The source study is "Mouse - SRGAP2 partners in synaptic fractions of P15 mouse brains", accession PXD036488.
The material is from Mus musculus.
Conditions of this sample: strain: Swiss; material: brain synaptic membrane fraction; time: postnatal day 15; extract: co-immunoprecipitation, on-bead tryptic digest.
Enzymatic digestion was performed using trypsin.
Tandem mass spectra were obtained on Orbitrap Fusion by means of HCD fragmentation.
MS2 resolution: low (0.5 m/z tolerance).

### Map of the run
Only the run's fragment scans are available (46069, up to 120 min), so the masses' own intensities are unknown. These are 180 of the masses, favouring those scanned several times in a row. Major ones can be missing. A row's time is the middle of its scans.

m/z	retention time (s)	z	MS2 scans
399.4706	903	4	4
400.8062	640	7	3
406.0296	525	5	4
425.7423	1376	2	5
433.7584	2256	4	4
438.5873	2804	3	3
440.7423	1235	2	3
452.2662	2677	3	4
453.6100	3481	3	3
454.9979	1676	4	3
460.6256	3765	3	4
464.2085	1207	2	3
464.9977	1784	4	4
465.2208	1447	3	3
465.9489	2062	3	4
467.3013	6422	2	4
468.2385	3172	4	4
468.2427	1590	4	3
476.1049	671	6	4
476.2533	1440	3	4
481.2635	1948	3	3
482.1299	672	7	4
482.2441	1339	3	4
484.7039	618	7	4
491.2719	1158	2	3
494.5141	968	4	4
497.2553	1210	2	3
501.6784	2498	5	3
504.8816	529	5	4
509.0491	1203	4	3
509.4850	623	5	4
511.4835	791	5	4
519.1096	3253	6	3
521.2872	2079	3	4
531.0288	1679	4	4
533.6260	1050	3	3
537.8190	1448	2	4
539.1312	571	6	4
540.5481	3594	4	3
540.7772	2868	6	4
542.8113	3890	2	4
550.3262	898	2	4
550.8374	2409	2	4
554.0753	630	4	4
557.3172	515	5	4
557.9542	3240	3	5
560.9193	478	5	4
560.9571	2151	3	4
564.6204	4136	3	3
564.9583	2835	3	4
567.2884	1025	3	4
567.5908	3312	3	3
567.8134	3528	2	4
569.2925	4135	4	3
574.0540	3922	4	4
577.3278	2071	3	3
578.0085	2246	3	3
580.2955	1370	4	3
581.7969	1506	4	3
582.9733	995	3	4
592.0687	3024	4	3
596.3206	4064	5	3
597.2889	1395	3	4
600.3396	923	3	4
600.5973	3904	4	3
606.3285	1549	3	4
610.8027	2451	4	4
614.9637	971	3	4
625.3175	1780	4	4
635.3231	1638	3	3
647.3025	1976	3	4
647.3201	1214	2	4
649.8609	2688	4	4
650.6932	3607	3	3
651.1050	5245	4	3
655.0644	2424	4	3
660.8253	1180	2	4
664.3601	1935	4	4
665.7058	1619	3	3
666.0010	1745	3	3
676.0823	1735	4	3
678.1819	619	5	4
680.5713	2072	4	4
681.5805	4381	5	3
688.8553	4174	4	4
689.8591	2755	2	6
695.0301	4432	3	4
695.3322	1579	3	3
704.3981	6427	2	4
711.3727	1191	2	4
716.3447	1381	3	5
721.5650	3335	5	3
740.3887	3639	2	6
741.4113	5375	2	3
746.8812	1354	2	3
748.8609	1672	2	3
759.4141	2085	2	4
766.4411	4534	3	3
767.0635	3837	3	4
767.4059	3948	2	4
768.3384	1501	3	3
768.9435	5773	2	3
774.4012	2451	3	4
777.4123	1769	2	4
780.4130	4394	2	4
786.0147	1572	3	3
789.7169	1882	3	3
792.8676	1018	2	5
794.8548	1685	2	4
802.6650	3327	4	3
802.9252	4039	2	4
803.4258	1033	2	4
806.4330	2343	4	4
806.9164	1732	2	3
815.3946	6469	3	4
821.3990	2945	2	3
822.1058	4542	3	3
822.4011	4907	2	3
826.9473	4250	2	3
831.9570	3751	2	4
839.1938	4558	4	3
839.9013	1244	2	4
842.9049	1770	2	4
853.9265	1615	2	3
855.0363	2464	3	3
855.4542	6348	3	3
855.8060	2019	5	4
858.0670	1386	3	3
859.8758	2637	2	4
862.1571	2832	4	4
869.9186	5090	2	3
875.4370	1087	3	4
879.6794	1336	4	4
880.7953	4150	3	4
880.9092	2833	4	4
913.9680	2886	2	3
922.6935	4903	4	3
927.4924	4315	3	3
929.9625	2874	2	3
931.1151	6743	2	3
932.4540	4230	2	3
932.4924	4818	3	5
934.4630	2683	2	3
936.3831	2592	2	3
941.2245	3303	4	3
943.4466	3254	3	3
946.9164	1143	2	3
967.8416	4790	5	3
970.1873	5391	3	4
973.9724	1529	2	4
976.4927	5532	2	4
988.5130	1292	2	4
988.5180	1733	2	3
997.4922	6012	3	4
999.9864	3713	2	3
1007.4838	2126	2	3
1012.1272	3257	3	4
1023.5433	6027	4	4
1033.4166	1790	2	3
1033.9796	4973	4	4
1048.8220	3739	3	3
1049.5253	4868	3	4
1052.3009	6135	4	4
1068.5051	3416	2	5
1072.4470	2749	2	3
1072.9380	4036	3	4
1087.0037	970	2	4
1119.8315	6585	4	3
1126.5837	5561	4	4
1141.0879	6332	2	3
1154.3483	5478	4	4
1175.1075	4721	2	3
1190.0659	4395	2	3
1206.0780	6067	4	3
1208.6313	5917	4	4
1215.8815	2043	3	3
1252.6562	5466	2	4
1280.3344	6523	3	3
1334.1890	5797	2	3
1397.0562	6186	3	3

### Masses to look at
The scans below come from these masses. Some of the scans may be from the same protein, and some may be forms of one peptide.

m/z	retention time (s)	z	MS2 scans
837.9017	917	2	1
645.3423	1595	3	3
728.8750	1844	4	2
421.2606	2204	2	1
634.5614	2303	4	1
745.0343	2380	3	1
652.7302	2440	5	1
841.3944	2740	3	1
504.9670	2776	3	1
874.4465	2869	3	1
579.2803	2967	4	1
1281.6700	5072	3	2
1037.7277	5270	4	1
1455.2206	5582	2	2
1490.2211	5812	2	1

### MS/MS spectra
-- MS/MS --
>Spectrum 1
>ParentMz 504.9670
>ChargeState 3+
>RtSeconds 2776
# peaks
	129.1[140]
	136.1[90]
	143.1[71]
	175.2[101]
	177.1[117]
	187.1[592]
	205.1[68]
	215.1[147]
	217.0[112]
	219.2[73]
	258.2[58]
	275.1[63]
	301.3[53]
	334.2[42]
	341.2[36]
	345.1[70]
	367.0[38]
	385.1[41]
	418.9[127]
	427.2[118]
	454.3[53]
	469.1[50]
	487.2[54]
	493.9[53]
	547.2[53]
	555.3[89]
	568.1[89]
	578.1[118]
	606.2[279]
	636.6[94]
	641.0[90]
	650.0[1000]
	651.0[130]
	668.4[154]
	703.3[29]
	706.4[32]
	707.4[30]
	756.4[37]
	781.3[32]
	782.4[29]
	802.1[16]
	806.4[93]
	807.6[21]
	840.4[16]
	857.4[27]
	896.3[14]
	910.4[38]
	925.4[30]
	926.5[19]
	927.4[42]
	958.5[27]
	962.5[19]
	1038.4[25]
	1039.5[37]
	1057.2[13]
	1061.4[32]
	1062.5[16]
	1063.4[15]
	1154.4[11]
Fragment assignments:
650.0  y13 2+
187.1  a2
606.2  y12 2+
215.1  b2
578.1  y11 2+
175.2  y1
641.0  y13-H2O 2+
555.3  b6
547.2  b12-H2O 2+
385.1  y3-NH3
341.2  b4-H2O
706.4  y14 2+
857.4  y8
958.5  y9
Sequence: TLSGPVTGLLATARR, almost certain, 99%
Protein: Caskin-1 (Caskin1, Q6P9K8)

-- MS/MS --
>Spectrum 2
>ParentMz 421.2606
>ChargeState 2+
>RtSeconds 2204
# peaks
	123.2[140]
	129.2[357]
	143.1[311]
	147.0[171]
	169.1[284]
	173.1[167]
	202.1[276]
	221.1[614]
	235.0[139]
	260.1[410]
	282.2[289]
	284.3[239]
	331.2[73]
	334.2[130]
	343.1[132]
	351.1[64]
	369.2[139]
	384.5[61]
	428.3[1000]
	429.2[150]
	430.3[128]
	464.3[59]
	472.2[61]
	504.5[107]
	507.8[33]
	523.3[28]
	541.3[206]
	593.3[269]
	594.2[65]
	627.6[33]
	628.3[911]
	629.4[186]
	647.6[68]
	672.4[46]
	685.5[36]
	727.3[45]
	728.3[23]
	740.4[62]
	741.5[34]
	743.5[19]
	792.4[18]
Fragment assignments:
428.3  y4
628.3  y6
260.1  y2
129.2  y1-H2O
541.3  y5
629.4  y6 isotope
147.0  y1
429.2  y4 isotope
331.2  y3
727.3  y7
523.3  y5-H2O
728.3  y7 isotope
Sequence: GGVSLPALK, almost certain, 98%
Protein: Histone H1.5 (H1-5, P43276)

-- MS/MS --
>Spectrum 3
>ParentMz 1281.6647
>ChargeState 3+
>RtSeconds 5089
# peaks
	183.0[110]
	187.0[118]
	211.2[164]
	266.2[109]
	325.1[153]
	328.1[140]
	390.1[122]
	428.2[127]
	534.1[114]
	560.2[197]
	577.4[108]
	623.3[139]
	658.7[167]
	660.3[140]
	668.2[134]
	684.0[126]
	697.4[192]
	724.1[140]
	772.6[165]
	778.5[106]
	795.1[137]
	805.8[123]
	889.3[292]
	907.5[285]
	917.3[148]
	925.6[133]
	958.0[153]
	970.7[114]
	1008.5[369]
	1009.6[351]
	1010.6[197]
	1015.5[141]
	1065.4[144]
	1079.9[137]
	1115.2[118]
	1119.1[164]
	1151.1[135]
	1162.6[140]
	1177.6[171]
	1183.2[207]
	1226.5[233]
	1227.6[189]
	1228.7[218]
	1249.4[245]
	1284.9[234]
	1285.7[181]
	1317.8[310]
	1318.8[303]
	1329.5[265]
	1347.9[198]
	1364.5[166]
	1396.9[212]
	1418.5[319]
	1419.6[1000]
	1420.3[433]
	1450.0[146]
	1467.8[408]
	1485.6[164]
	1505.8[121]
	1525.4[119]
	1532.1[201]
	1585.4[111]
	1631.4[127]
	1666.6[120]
Fragment assignments:
1467.8  y26 2+
1008.5  b9
1317.8  y23 2+
889.3  b8-H2O
907.5  b8 or y16 2+
1329.5  y12
1249.4  y22 2+
560.2  y5
1015.5  y9
428.2  b4
1525.4  y27 2+
187.0  b2
Sequence: ADLQNHLDTAQHALQDKQQELNKVSVQLDQLTAK with an M+2 precursor, more likely than not, 70% / ADLQN[+0.9840]HLDTAQHALQDKQQELNKVSVQLDQLTAK with an M+1 precursor, less likely, 10%
Protein: Early endosome antigen 1 (Eea1, Q8BL66), if the peptide is right

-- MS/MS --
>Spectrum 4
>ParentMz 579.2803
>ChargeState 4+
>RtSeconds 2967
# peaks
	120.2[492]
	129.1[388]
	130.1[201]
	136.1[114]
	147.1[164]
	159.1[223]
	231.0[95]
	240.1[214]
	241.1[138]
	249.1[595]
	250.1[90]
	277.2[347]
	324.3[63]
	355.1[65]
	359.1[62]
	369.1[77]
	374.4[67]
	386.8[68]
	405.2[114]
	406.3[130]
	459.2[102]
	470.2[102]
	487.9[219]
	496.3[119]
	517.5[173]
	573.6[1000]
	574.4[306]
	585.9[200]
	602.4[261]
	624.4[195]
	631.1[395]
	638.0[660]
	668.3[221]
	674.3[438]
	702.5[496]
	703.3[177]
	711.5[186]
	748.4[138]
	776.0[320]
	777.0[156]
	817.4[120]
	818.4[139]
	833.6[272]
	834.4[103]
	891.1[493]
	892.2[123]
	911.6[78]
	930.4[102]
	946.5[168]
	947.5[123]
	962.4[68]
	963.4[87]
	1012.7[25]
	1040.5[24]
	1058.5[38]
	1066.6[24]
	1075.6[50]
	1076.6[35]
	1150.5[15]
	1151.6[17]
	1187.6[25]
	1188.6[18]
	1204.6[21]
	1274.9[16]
Fragment assignments:
638.0  y10 2+
249.1  a2
702.5  y11 2+
891.1  y14 2+
120.2  F immonium
129.1  y1-H2O
277.2  b2
776.0  y12 2+
833.6  y13 2+ or b13-H2O 2+
159.1  W immonium
147.1  y1
406.3  b3
817.4  y6
930.4  y7
1058.5  y8
1187.6  y9
1188.6  y9 isotope
1274.9  y10
Sequence: FEEQDDFESEKLWQRVTK, almost certain, 99%
Protein: Oxysterol-binding protein-related protein 8 (Osbpl8, B9EJ86)

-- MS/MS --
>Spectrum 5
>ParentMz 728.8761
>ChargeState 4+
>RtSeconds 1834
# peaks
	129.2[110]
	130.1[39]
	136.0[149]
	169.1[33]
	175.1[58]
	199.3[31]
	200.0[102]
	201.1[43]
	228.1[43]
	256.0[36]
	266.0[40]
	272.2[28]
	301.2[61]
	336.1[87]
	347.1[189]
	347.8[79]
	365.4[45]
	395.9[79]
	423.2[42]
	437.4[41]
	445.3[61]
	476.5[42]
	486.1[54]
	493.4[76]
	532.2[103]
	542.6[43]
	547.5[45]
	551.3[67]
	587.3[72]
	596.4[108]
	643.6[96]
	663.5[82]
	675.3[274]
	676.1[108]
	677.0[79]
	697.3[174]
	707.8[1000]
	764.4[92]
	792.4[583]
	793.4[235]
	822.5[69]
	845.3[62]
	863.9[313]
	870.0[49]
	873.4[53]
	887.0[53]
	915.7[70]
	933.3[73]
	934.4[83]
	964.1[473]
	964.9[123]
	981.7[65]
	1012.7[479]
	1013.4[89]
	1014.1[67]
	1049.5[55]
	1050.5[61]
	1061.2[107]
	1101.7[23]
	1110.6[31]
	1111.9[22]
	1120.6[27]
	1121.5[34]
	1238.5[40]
Fragment assignments:
707.8  y23 3+
792.4  b8
1012.7  y22 2+
964.1  y21 2+
675.3  b7-H2O or y22 3+
793.4  b8 isotope
347.1  b7 2+
129.2  y1-H2O
596.4  b6
1061.2  y23 2+
532.2  y6
764.4  a8
822.5  y18 2+
551.3  y13 2+
845.3  y9
445.3  b9 2+
887.0  y19 2+
423.2  y9 2+
1110.6  y24 2+
272.2  a3
Sequence: LGEKPAPVPPPGEDALRSGGAAPSEPGSSGK, highly likely, 90%
Protein: Synaptotagmin-7 (Syt7, A0A498WGM0)

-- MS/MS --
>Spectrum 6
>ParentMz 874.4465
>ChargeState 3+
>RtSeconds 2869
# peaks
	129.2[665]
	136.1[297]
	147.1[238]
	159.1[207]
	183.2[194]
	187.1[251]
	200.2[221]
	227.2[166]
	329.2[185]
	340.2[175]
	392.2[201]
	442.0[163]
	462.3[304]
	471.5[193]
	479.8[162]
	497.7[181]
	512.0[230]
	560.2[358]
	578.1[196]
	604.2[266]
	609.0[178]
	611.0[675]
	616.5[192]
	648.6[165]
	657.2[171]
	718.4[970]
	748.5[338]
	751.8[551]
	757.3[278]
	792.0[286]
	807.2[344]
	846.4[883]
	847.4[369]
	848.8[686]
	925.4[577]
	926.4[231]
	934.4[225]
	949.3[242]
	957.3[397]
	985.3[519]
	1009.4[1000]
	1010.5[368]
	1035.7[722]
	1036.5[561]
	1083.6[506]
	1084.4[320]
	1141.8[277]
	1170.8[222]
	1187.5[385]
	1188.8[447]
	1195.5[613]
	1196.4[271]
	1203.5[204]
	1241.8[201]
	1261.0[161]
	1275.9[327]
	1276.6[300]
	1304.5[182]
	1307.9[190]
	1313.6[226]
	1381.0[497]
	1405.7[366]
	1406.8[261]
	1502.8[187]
Fragment assignments:
1009.4  y9
718.4  y7
846.4  y8
848.8  y16 2+
1195.5  y11
925.4  b9
751.8  y14 2+
847.4  y8 isotope
1010.5  y9 isotope
1405.7  y13
560.2  b11 2+
807.2  b16 2+
748.5  b15-H2O 2+
1275.9  y24 2+
136.1  Y immonium
757.3  b15 2+
1196.4  y11 isotope
604.2  y6
1406.8  y13 isotope
926.4  b9 isotope
512.0  b10 2+
1313.6  b13
200.2  b2
1502.8  y14
329.2  b3
609.0  b12 2+
657.2  b13 2+
Sequence: AKEPDTGPEPPPPLSVYQNGTATVR, almost certain, 99%
Protein: Caskin-1 (Caskin1, Q6P9K8)

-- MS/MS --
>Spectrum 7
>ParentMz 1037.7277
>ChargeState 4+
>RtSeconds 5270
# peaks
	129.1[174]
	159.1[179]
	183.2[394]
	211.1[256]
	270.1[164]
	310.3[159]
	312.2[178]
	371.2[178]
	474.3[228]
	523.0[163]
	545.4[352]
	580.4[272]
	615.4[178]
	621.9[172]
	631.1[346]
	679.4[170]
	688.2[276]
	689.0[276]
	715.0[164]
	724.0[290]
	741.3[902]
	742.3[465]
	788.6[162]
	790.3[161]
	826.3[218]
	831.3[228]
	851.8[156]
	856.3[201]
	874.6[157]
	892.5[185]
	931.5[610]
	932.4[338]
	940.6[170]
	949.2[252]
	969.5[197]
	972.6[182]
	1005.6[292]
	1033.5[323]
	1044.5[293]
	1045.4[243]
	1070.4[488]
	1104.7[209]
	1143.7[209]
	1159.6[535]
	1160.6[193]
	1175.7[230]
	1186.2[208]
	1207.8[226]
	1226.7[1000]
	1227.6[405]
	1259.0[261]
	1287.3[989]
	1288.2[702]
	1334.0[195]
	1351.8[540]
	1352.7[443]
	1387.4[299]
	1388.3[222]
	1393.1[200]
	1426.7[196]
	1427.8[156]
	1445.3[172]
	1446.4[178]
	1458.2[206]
Fragment assignments:
1287.3  y23 2+
741.3  y7
931.5  b9
1351.8  y24 2+
1159.6  b11
1070.4  y19 2+ or b20 2+
742.3  y7 isotope
545.4  b5
631.1  b12 2+
932.4  b9 isotope
1033.5  p-H2O 4+
1387.4  y25 2+
1044.5  b10
1005.6  b19 2+ or y18 2+
724.0  b14 2+
580.4  b11 2+
1259.0  y22 2+
949.2  y17 2+
1045.4  b10 isotope
474.3  b4
1143.7  y20 2+
856.3  y8
969.5  y9
1160.6  b11 isotope
892.5  y16 2+
371.2  y7 2+
523.0  b10 2+
788.6  b15 2+
874.6  b17 2+
Sequence: GFLRAPSSDLDTDAEGDDFELLDQSELNQLDPASSRSH, almost certain, 99%
Protein: Reticulophagy regulator 3 (Retreg3, Q9CQV4)

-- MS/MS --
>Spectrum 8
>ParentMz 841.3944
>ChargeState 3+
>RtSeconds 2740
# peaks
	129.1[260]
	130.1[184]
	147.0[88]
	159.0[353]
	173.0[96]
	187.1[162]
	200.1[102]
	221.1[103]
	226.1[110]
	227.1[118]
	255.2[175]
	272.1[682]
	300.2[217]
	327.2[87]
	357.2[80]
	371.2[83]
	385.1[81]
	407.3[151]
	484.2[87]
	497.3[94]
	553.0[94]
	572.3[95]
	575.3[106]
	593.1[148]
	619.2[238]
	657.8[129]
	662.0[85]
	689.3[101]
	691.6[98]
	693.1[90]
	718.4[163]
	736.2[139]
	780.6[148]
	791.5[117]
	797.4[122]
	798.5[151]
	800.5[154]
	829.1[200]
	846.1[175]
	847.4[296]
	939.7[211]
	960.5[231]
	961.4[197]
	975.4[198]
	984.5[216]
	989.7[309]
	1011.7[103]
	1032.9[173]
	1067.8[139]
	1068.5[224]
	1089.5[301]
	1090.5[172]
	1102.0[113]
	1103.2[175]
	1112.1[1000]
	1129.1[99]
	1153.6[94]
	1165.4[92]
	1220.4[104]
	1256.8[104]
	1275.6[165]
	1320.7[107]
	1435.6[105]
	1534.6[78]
Fragment assignments:
1112.1  y21 2+
272.1  a2
159.0  W immonium
989.7  y18 2+
129.1  y1-H2O
1068.5  y20 2+
300.2  b2
939.7  y17 2+
975.4  y9
1103.2  y21-H2O 2+
1032.9  y19 2+
718.4  y13 2+
407.3  y11 3+
1320.7  y12
1435.6  y13
689.3  y19 3+
553.0  y10 2+
147.0  y1
1534.6  y14
Sequence: WLSASVNDDVDTDEESAQLRGSK, almost certain, 99%
Protein: DNA helicase B (Helb, Q6NVF4)

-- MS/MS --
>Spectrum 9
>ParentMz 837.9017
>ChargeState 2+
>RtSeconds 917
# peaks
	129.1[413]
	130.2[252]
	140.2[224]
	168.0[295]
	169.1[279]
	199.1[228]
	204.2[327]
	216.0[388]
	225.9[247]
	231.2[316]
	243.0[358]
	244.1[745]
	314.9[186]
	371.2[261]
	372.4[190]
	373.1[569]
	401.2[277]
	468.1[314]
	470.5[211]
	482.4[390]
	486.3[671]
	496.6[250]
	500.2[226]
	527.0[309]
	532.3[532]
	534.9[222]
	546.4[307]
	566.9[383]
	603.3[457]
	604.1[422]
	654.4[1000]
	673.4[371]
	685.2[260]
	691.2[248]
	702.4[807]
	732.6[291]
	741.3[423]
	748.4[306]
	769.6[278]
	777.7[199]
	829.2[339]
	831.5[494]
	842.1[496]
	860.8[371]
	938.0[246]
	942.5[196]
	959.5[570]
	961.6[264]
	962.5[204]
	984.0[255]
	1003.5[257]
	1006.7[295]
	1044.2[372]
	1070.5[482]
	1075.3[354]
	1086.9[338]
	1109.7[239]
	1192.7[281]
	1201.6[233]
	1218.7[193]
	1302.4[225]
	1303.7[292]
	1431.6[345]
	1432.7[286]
Fragment assignments:
702.4  y7
244.1  b2
959.5  y9
373.1  b3
532.3  y5
831.5  y8
603.3  y6
129.1  y1-H2O
216.0  a2
1431.6  y13
829.2  p-H2O 2+
1432.7  y13 isotope
401.2  y4-NH3
1201.6  y11
942.5  y9-NH3
Sequence: NEETNQQEVANSLAK, almost certain, 99%
Protein: DnaJ heat shock protein family (Hsp40) member C13 (Dnajc13, D4AFX7)

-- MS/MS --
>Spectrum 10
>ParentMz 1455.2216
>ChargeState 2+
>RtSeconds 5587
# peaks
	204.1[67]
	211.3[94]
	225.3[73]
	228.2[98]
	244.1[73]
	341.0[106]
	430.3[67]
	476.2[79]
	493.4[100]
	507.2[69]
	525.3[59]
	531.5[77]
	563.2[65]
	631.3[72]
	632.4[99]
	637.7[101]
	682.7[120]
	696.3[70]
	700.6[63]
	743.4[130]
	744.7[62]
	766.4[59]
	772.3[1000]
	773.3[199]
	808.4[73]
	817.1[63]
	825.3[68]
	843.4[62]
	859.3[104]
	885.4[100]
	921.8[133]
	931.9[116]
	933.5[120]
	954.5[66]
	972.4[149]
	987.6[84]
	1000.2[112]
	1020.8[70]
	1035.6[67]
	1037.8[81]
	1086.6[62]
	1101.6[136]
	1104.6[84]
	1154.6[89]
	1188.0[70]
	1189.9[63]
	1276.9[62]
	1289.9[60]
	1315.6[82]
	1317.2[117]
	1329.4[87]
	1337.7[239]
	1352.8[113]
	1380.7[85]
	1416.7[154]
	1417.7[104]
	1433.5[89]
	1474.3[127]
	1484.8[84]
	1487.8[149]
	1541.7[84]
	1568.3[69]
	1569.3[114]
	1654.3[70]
Fragment assignments:
772.3  y8
773.3  y8 isotope
1416.7  y14
972.4  y10
1487.8  y15
1101.6  y11
933.5  b8
341.0  b3
1417.7  y14 isotope
885.4  y9
228.2  b2
1104.6  b10-NH3
1315.6  y13
244.1  y2
430.3  y4
954.5  y10-H2O
744.7  y15 2+
525.3  b5-NH3
Sequence: LNLSNFEDSTLSTATTLESIPSSAGEPK, highly likely, 90%
Protein: Synaptotagmin-7 (Syt7, A0A498WGM0)

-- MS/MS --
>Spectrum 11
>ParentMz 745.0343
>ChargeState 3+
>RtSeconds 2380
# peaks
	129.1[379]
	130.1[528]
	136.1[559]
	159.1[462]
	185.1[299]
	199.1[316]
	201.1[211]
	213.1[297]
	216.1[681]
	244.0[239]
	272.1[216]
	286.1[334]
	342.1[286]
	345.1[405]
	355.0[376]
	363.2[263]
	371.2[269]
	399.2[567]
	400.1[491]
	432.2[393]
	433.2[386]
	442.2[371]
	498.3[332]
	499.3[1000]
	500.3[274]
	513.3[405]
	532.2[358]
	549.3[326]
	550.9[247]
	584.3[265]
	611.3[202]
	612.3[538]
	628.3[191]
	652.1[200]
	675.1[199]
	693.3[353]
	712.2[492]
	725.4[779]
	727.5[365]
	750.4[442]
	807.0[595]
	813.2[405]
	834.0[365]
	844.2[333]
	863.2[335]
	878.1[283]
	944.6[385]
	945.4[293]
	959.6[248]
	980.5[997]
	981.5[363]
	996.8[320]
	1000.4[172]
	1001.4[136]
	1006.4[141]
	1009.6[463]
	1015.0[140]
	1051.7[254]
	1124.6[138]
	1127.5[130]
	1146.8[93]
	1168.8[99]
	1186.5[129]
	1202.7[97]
Fragment assignments:
980.5  y9
725.4  y6
216.1  b2
807.0  y15 2+
136.1  Y immonium
1009.6  y18 2+
750.4  y14 2+
345.1  b3
981.5  y9 isotope
693.3  y13 2+
863.2  y16 2+
363.2  y6 2+
1051.7  y10
611.3  y5-NH3
628.3  y5 or y12 2+
1000.4  y18-H2O 2+
Sequence: SQEYLLDEGM[+15.9949]APGTPPKEVR, almost certain, 99%
Protein: Caskin-1 (Caskin1, Q6P9K8)

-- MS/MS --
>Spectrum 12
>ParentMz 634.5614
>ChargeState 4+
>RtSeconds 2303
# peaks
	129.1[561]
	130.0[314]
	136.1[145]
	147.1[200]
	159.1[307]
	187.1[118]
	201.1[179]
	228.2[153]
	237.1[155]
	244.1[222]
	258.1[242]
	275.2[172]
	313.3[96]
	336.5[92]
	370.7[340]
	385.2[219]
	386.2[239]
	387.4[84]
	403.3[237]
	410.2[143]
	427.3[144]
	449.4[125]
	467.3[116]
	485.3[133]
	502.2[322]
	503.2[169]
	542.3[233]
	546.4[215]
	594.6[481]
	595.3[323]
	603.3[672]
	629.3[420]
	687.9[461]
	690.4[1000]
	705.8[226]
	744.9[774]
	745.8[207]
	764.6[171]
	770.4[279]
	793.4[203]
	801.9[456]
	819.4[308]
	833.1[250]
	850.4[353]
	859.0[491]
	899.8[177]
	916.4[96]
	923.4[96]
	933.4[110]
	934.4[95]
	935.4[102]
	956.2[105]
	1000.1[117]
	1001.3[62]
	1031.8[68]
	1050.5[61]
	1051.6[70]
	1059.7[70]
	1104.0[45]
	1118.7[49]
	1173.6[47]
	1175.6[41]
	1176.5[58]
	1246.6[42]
Fragment assignments:
690.4  y6
744.9  b12 2+
603.3  y5
129.1  y1-H2O
859.0  b14 2+
594.6  b10 2+
687.9  b11 2+
801.9  b13 2+
502.2  y4
819.4  y7
159.1  W immonium
770.4  b7
258.1  y2-NH3
403.3  y3
542.3  b5
385.2  y3-H2O
147.1  y1
275.2  y2
427.3  b4
410.2  b4-NH3 or y7 2+
485.3  y4-NH3
467.3  y8 2+
933.4  y8
923.4  b15 2+
313.3  b3
916.4  y8-NH3
Sequence: KAINDLDRDFWNNNESTVQQK, almost certain, 99%
Protein: Synaptotagmin-7 (Syt7, A0A498WGM0)

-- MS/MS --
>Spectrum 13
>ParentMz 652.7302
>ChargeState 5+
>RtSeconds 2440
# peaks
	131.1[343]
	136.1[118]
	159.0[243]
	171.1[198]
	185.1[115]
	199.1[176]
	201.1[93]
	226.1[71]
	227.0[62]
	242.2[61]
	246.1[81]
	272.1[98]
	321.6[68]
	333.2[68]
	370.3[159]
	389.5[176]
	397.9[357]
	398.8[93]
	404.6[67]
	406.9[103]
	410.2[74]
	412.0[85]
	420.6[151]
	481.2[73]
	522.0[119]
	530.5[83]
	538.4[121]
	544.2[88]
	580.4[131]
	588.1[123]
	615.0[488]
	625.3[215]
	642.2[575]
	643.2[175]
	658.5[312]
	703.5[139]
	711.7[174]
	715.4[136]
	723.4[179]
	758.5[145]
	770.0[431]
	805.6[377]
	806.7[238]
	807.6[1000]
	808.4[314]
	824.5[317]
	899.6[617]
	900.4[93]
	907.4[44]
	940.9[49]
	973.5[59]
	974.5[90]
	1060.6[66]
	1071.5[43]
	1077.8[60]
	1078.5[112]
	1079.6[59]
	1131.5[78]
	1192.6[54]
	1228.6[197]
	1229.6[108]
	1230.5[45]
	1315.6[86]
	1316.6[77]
Fragment assignments:
642.2  b6
615.0  y11 2+
824.5  b15 2+
658.5  y12 2+
625.3  b6-NH3
1228.6  y11
723.4  y6
643.2  b6 isotope
711.7  b13 2+
370.3  b7 2+
420.6  b8 2+
758.5  y14 2+
538.4  y15 3+
1229.6  y11 isotope
1315.6  y12
1131.5  y10
1316.6  y12 isotope
226.1  y3 2+
321.6  b6 2+
1060.6  y9
973.5  y8
907.4  b17-H2O 2+
Sequence: QGRDANPTPTRDLPQPSLSPASLHSQGFER, almost certain, 99%
Protein: Oxysterol-binding protein-related protein 8 (Osbpl8, B9EJ86)

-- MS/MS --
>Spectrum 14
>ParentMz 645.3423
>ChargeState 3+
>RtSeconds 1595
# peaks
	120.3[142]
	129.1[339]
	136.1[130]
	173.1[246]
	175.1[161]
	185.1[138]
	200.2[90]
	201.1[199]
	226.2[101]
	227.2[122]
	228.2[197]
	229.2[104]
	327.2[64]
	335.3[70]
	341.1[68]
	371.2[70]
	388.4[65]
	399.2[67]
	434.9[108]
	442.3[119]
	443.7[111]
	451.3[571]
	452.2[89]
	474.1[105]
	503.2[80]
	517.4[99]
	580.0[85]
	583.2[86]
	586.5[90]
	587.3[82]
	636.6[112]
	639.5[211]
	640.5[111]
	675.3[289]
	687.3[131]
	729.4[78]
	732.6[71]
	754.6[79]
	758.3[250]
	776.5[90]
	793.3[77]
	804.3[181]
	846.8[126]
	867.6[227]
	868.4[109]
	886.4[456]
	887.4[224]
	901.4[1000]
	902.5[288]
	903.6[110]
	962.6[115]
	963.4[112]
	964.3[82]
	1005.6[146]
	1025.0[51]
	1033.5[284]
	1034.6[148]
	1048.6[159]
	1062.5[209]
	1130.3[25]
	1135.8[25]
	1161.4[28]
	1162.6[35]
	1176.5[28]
Fragment assignments:
901.4  y8
451.3  y8 2+
886.4  b8
902.5  y8 isotope
1033.5  b9
173.1  y3 2+
887.4  b8 isotope
639.5  p-H2O 3+
175.1  y1
1048.6  y9
1034.6  b9 isotope
442.3  y8-H2O 2+
443.7  b8 2+
434.9  b8-H2O 2+
474.1  y4
517.4  b9 2+
587.3  y5
341.1  b3-H2O
327.2  y3-H2O
1161.4  b10
Sequence: KTENAVSRM[+15.9949]QSVIELGR, highly likely, 90%
Protein: Isoleucine--tRNA ligase, cytoplasmic (Iars1, Q8BU30)

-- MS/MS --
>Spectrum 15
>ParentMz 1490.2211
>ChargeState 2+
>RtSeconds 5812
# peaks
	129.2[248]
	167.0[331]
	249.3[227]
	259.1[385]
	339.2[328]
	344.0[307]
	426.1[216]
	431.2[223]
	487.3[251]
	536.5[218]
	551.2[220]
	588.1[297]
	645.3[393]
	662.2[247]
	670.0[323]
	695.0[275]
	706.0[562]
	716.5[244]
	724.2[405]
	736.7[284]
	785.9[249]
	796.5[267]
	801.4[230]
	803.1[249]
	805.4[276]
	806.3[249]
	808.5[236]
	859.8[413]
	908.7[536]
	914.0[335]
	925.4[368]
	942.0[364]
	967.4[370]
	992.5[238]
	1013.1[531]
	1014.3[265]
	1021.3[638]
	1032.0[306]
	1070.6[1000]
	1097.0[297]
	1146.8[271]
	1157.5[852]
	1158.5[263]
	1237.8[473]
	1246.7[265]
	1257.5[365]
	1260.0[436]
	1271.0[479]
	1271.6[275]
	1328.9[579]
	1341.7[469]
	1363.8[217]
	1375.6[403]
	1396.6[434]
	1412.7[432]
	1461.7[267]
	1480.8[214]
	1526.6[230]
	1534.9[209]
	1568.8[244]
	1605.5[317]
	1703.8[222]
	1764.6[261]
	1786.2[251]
Fragment assignments:
1070.6  y12
1157.5  y13
1341.7  y15
1412.7  y16
724.2  b6
645.3  y7
259.1  y2-NH3
588.1  y6
1158.5  y13 isotope
716.5  y8
Sequence: MTTFQDSELSGELQAALSGPAEAGAAAVEK, highly likely, 90%
Protein: Caskin-1 (Caskin1, Q6P9K8)

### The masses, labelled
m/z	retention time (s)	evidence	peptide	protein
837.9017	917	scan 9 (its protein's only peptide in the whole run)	NEETNQQEVANSLAK	Dnajc13 (rests on one peptide)
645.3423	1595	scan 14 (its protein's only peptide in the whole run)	KTENAVSRM[+15.9949]QSVIELGR	Iars1 (rests on one peptide)
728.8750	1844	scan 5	LGEKPAPVPPPGEDALRSGGAAPSEPGSSGK	Syt7
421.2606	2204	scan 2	GGVSLPALK	H1-5
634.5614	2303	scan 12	KAINDLDRDFWNNNESTVQQK	Syt7
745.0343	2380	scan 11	SQEYLLDEGM[+15.9949]APGTPPKEVR	Caskin1
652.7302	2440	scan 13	QGRDANPTPTRDLPQPSLSPASLHSQGFER	Osbpl8
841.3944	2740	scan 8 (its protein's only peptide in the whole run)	WLSASVNDDVDTDEESAQLRGSK	Helb (rests on one peptide)
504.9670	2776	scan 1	TLSGPVTGLLATARR	Caskin1
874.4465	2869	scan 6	AKEPDTGPEPPPPLSVYQNGTATVR	Caskin1
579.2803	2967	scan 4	FEEQDDFESEKLWQRVTK	Osbpl8
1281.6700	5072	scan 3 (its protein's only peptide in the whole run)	ADLQNHLDTAQHALQDKQQELNKVSVQLDQLTAK with an M+2 precursor (uncertain)	Eea1, if the peptide is right (rests on one peptide)
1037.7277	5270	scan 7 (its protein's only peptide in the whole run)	GFLRAPSSDLDTDAEGDDFELLDQSELNQLDPASSRSH	Retreg3 (rests on one peptide)
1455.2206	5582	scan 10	LNLSNFEDSTLSTATTLESIPSSAGEPK	Syt7
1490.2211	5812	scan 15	MTTFQDSELSGELQAALSGPAEAGAAAVEK	Caskin1

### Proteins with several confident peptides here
- Scans 1, 6, 11 and 15: 4 peptides of Caskin-1 (Caskin1, Q6P9K8). These scans cover residues 653-682, 728-747, 1067-1081 and 1156-1180 of its 1431 residues.
- Scans 4 and 13: 2 peptides of Oxysterol-binding protein-related protein 8 (Osbpl8, B9EJ86). These scans cover residues 47-76 and 675-692 of its 889 residues.
- Scans 5, 10 and 12: 3 peptides of Synaptotagmin-7 (Syt7, A0A498WGM0). These scans cover residues 69-89, 140-170 and 188-215 of its 687 residues.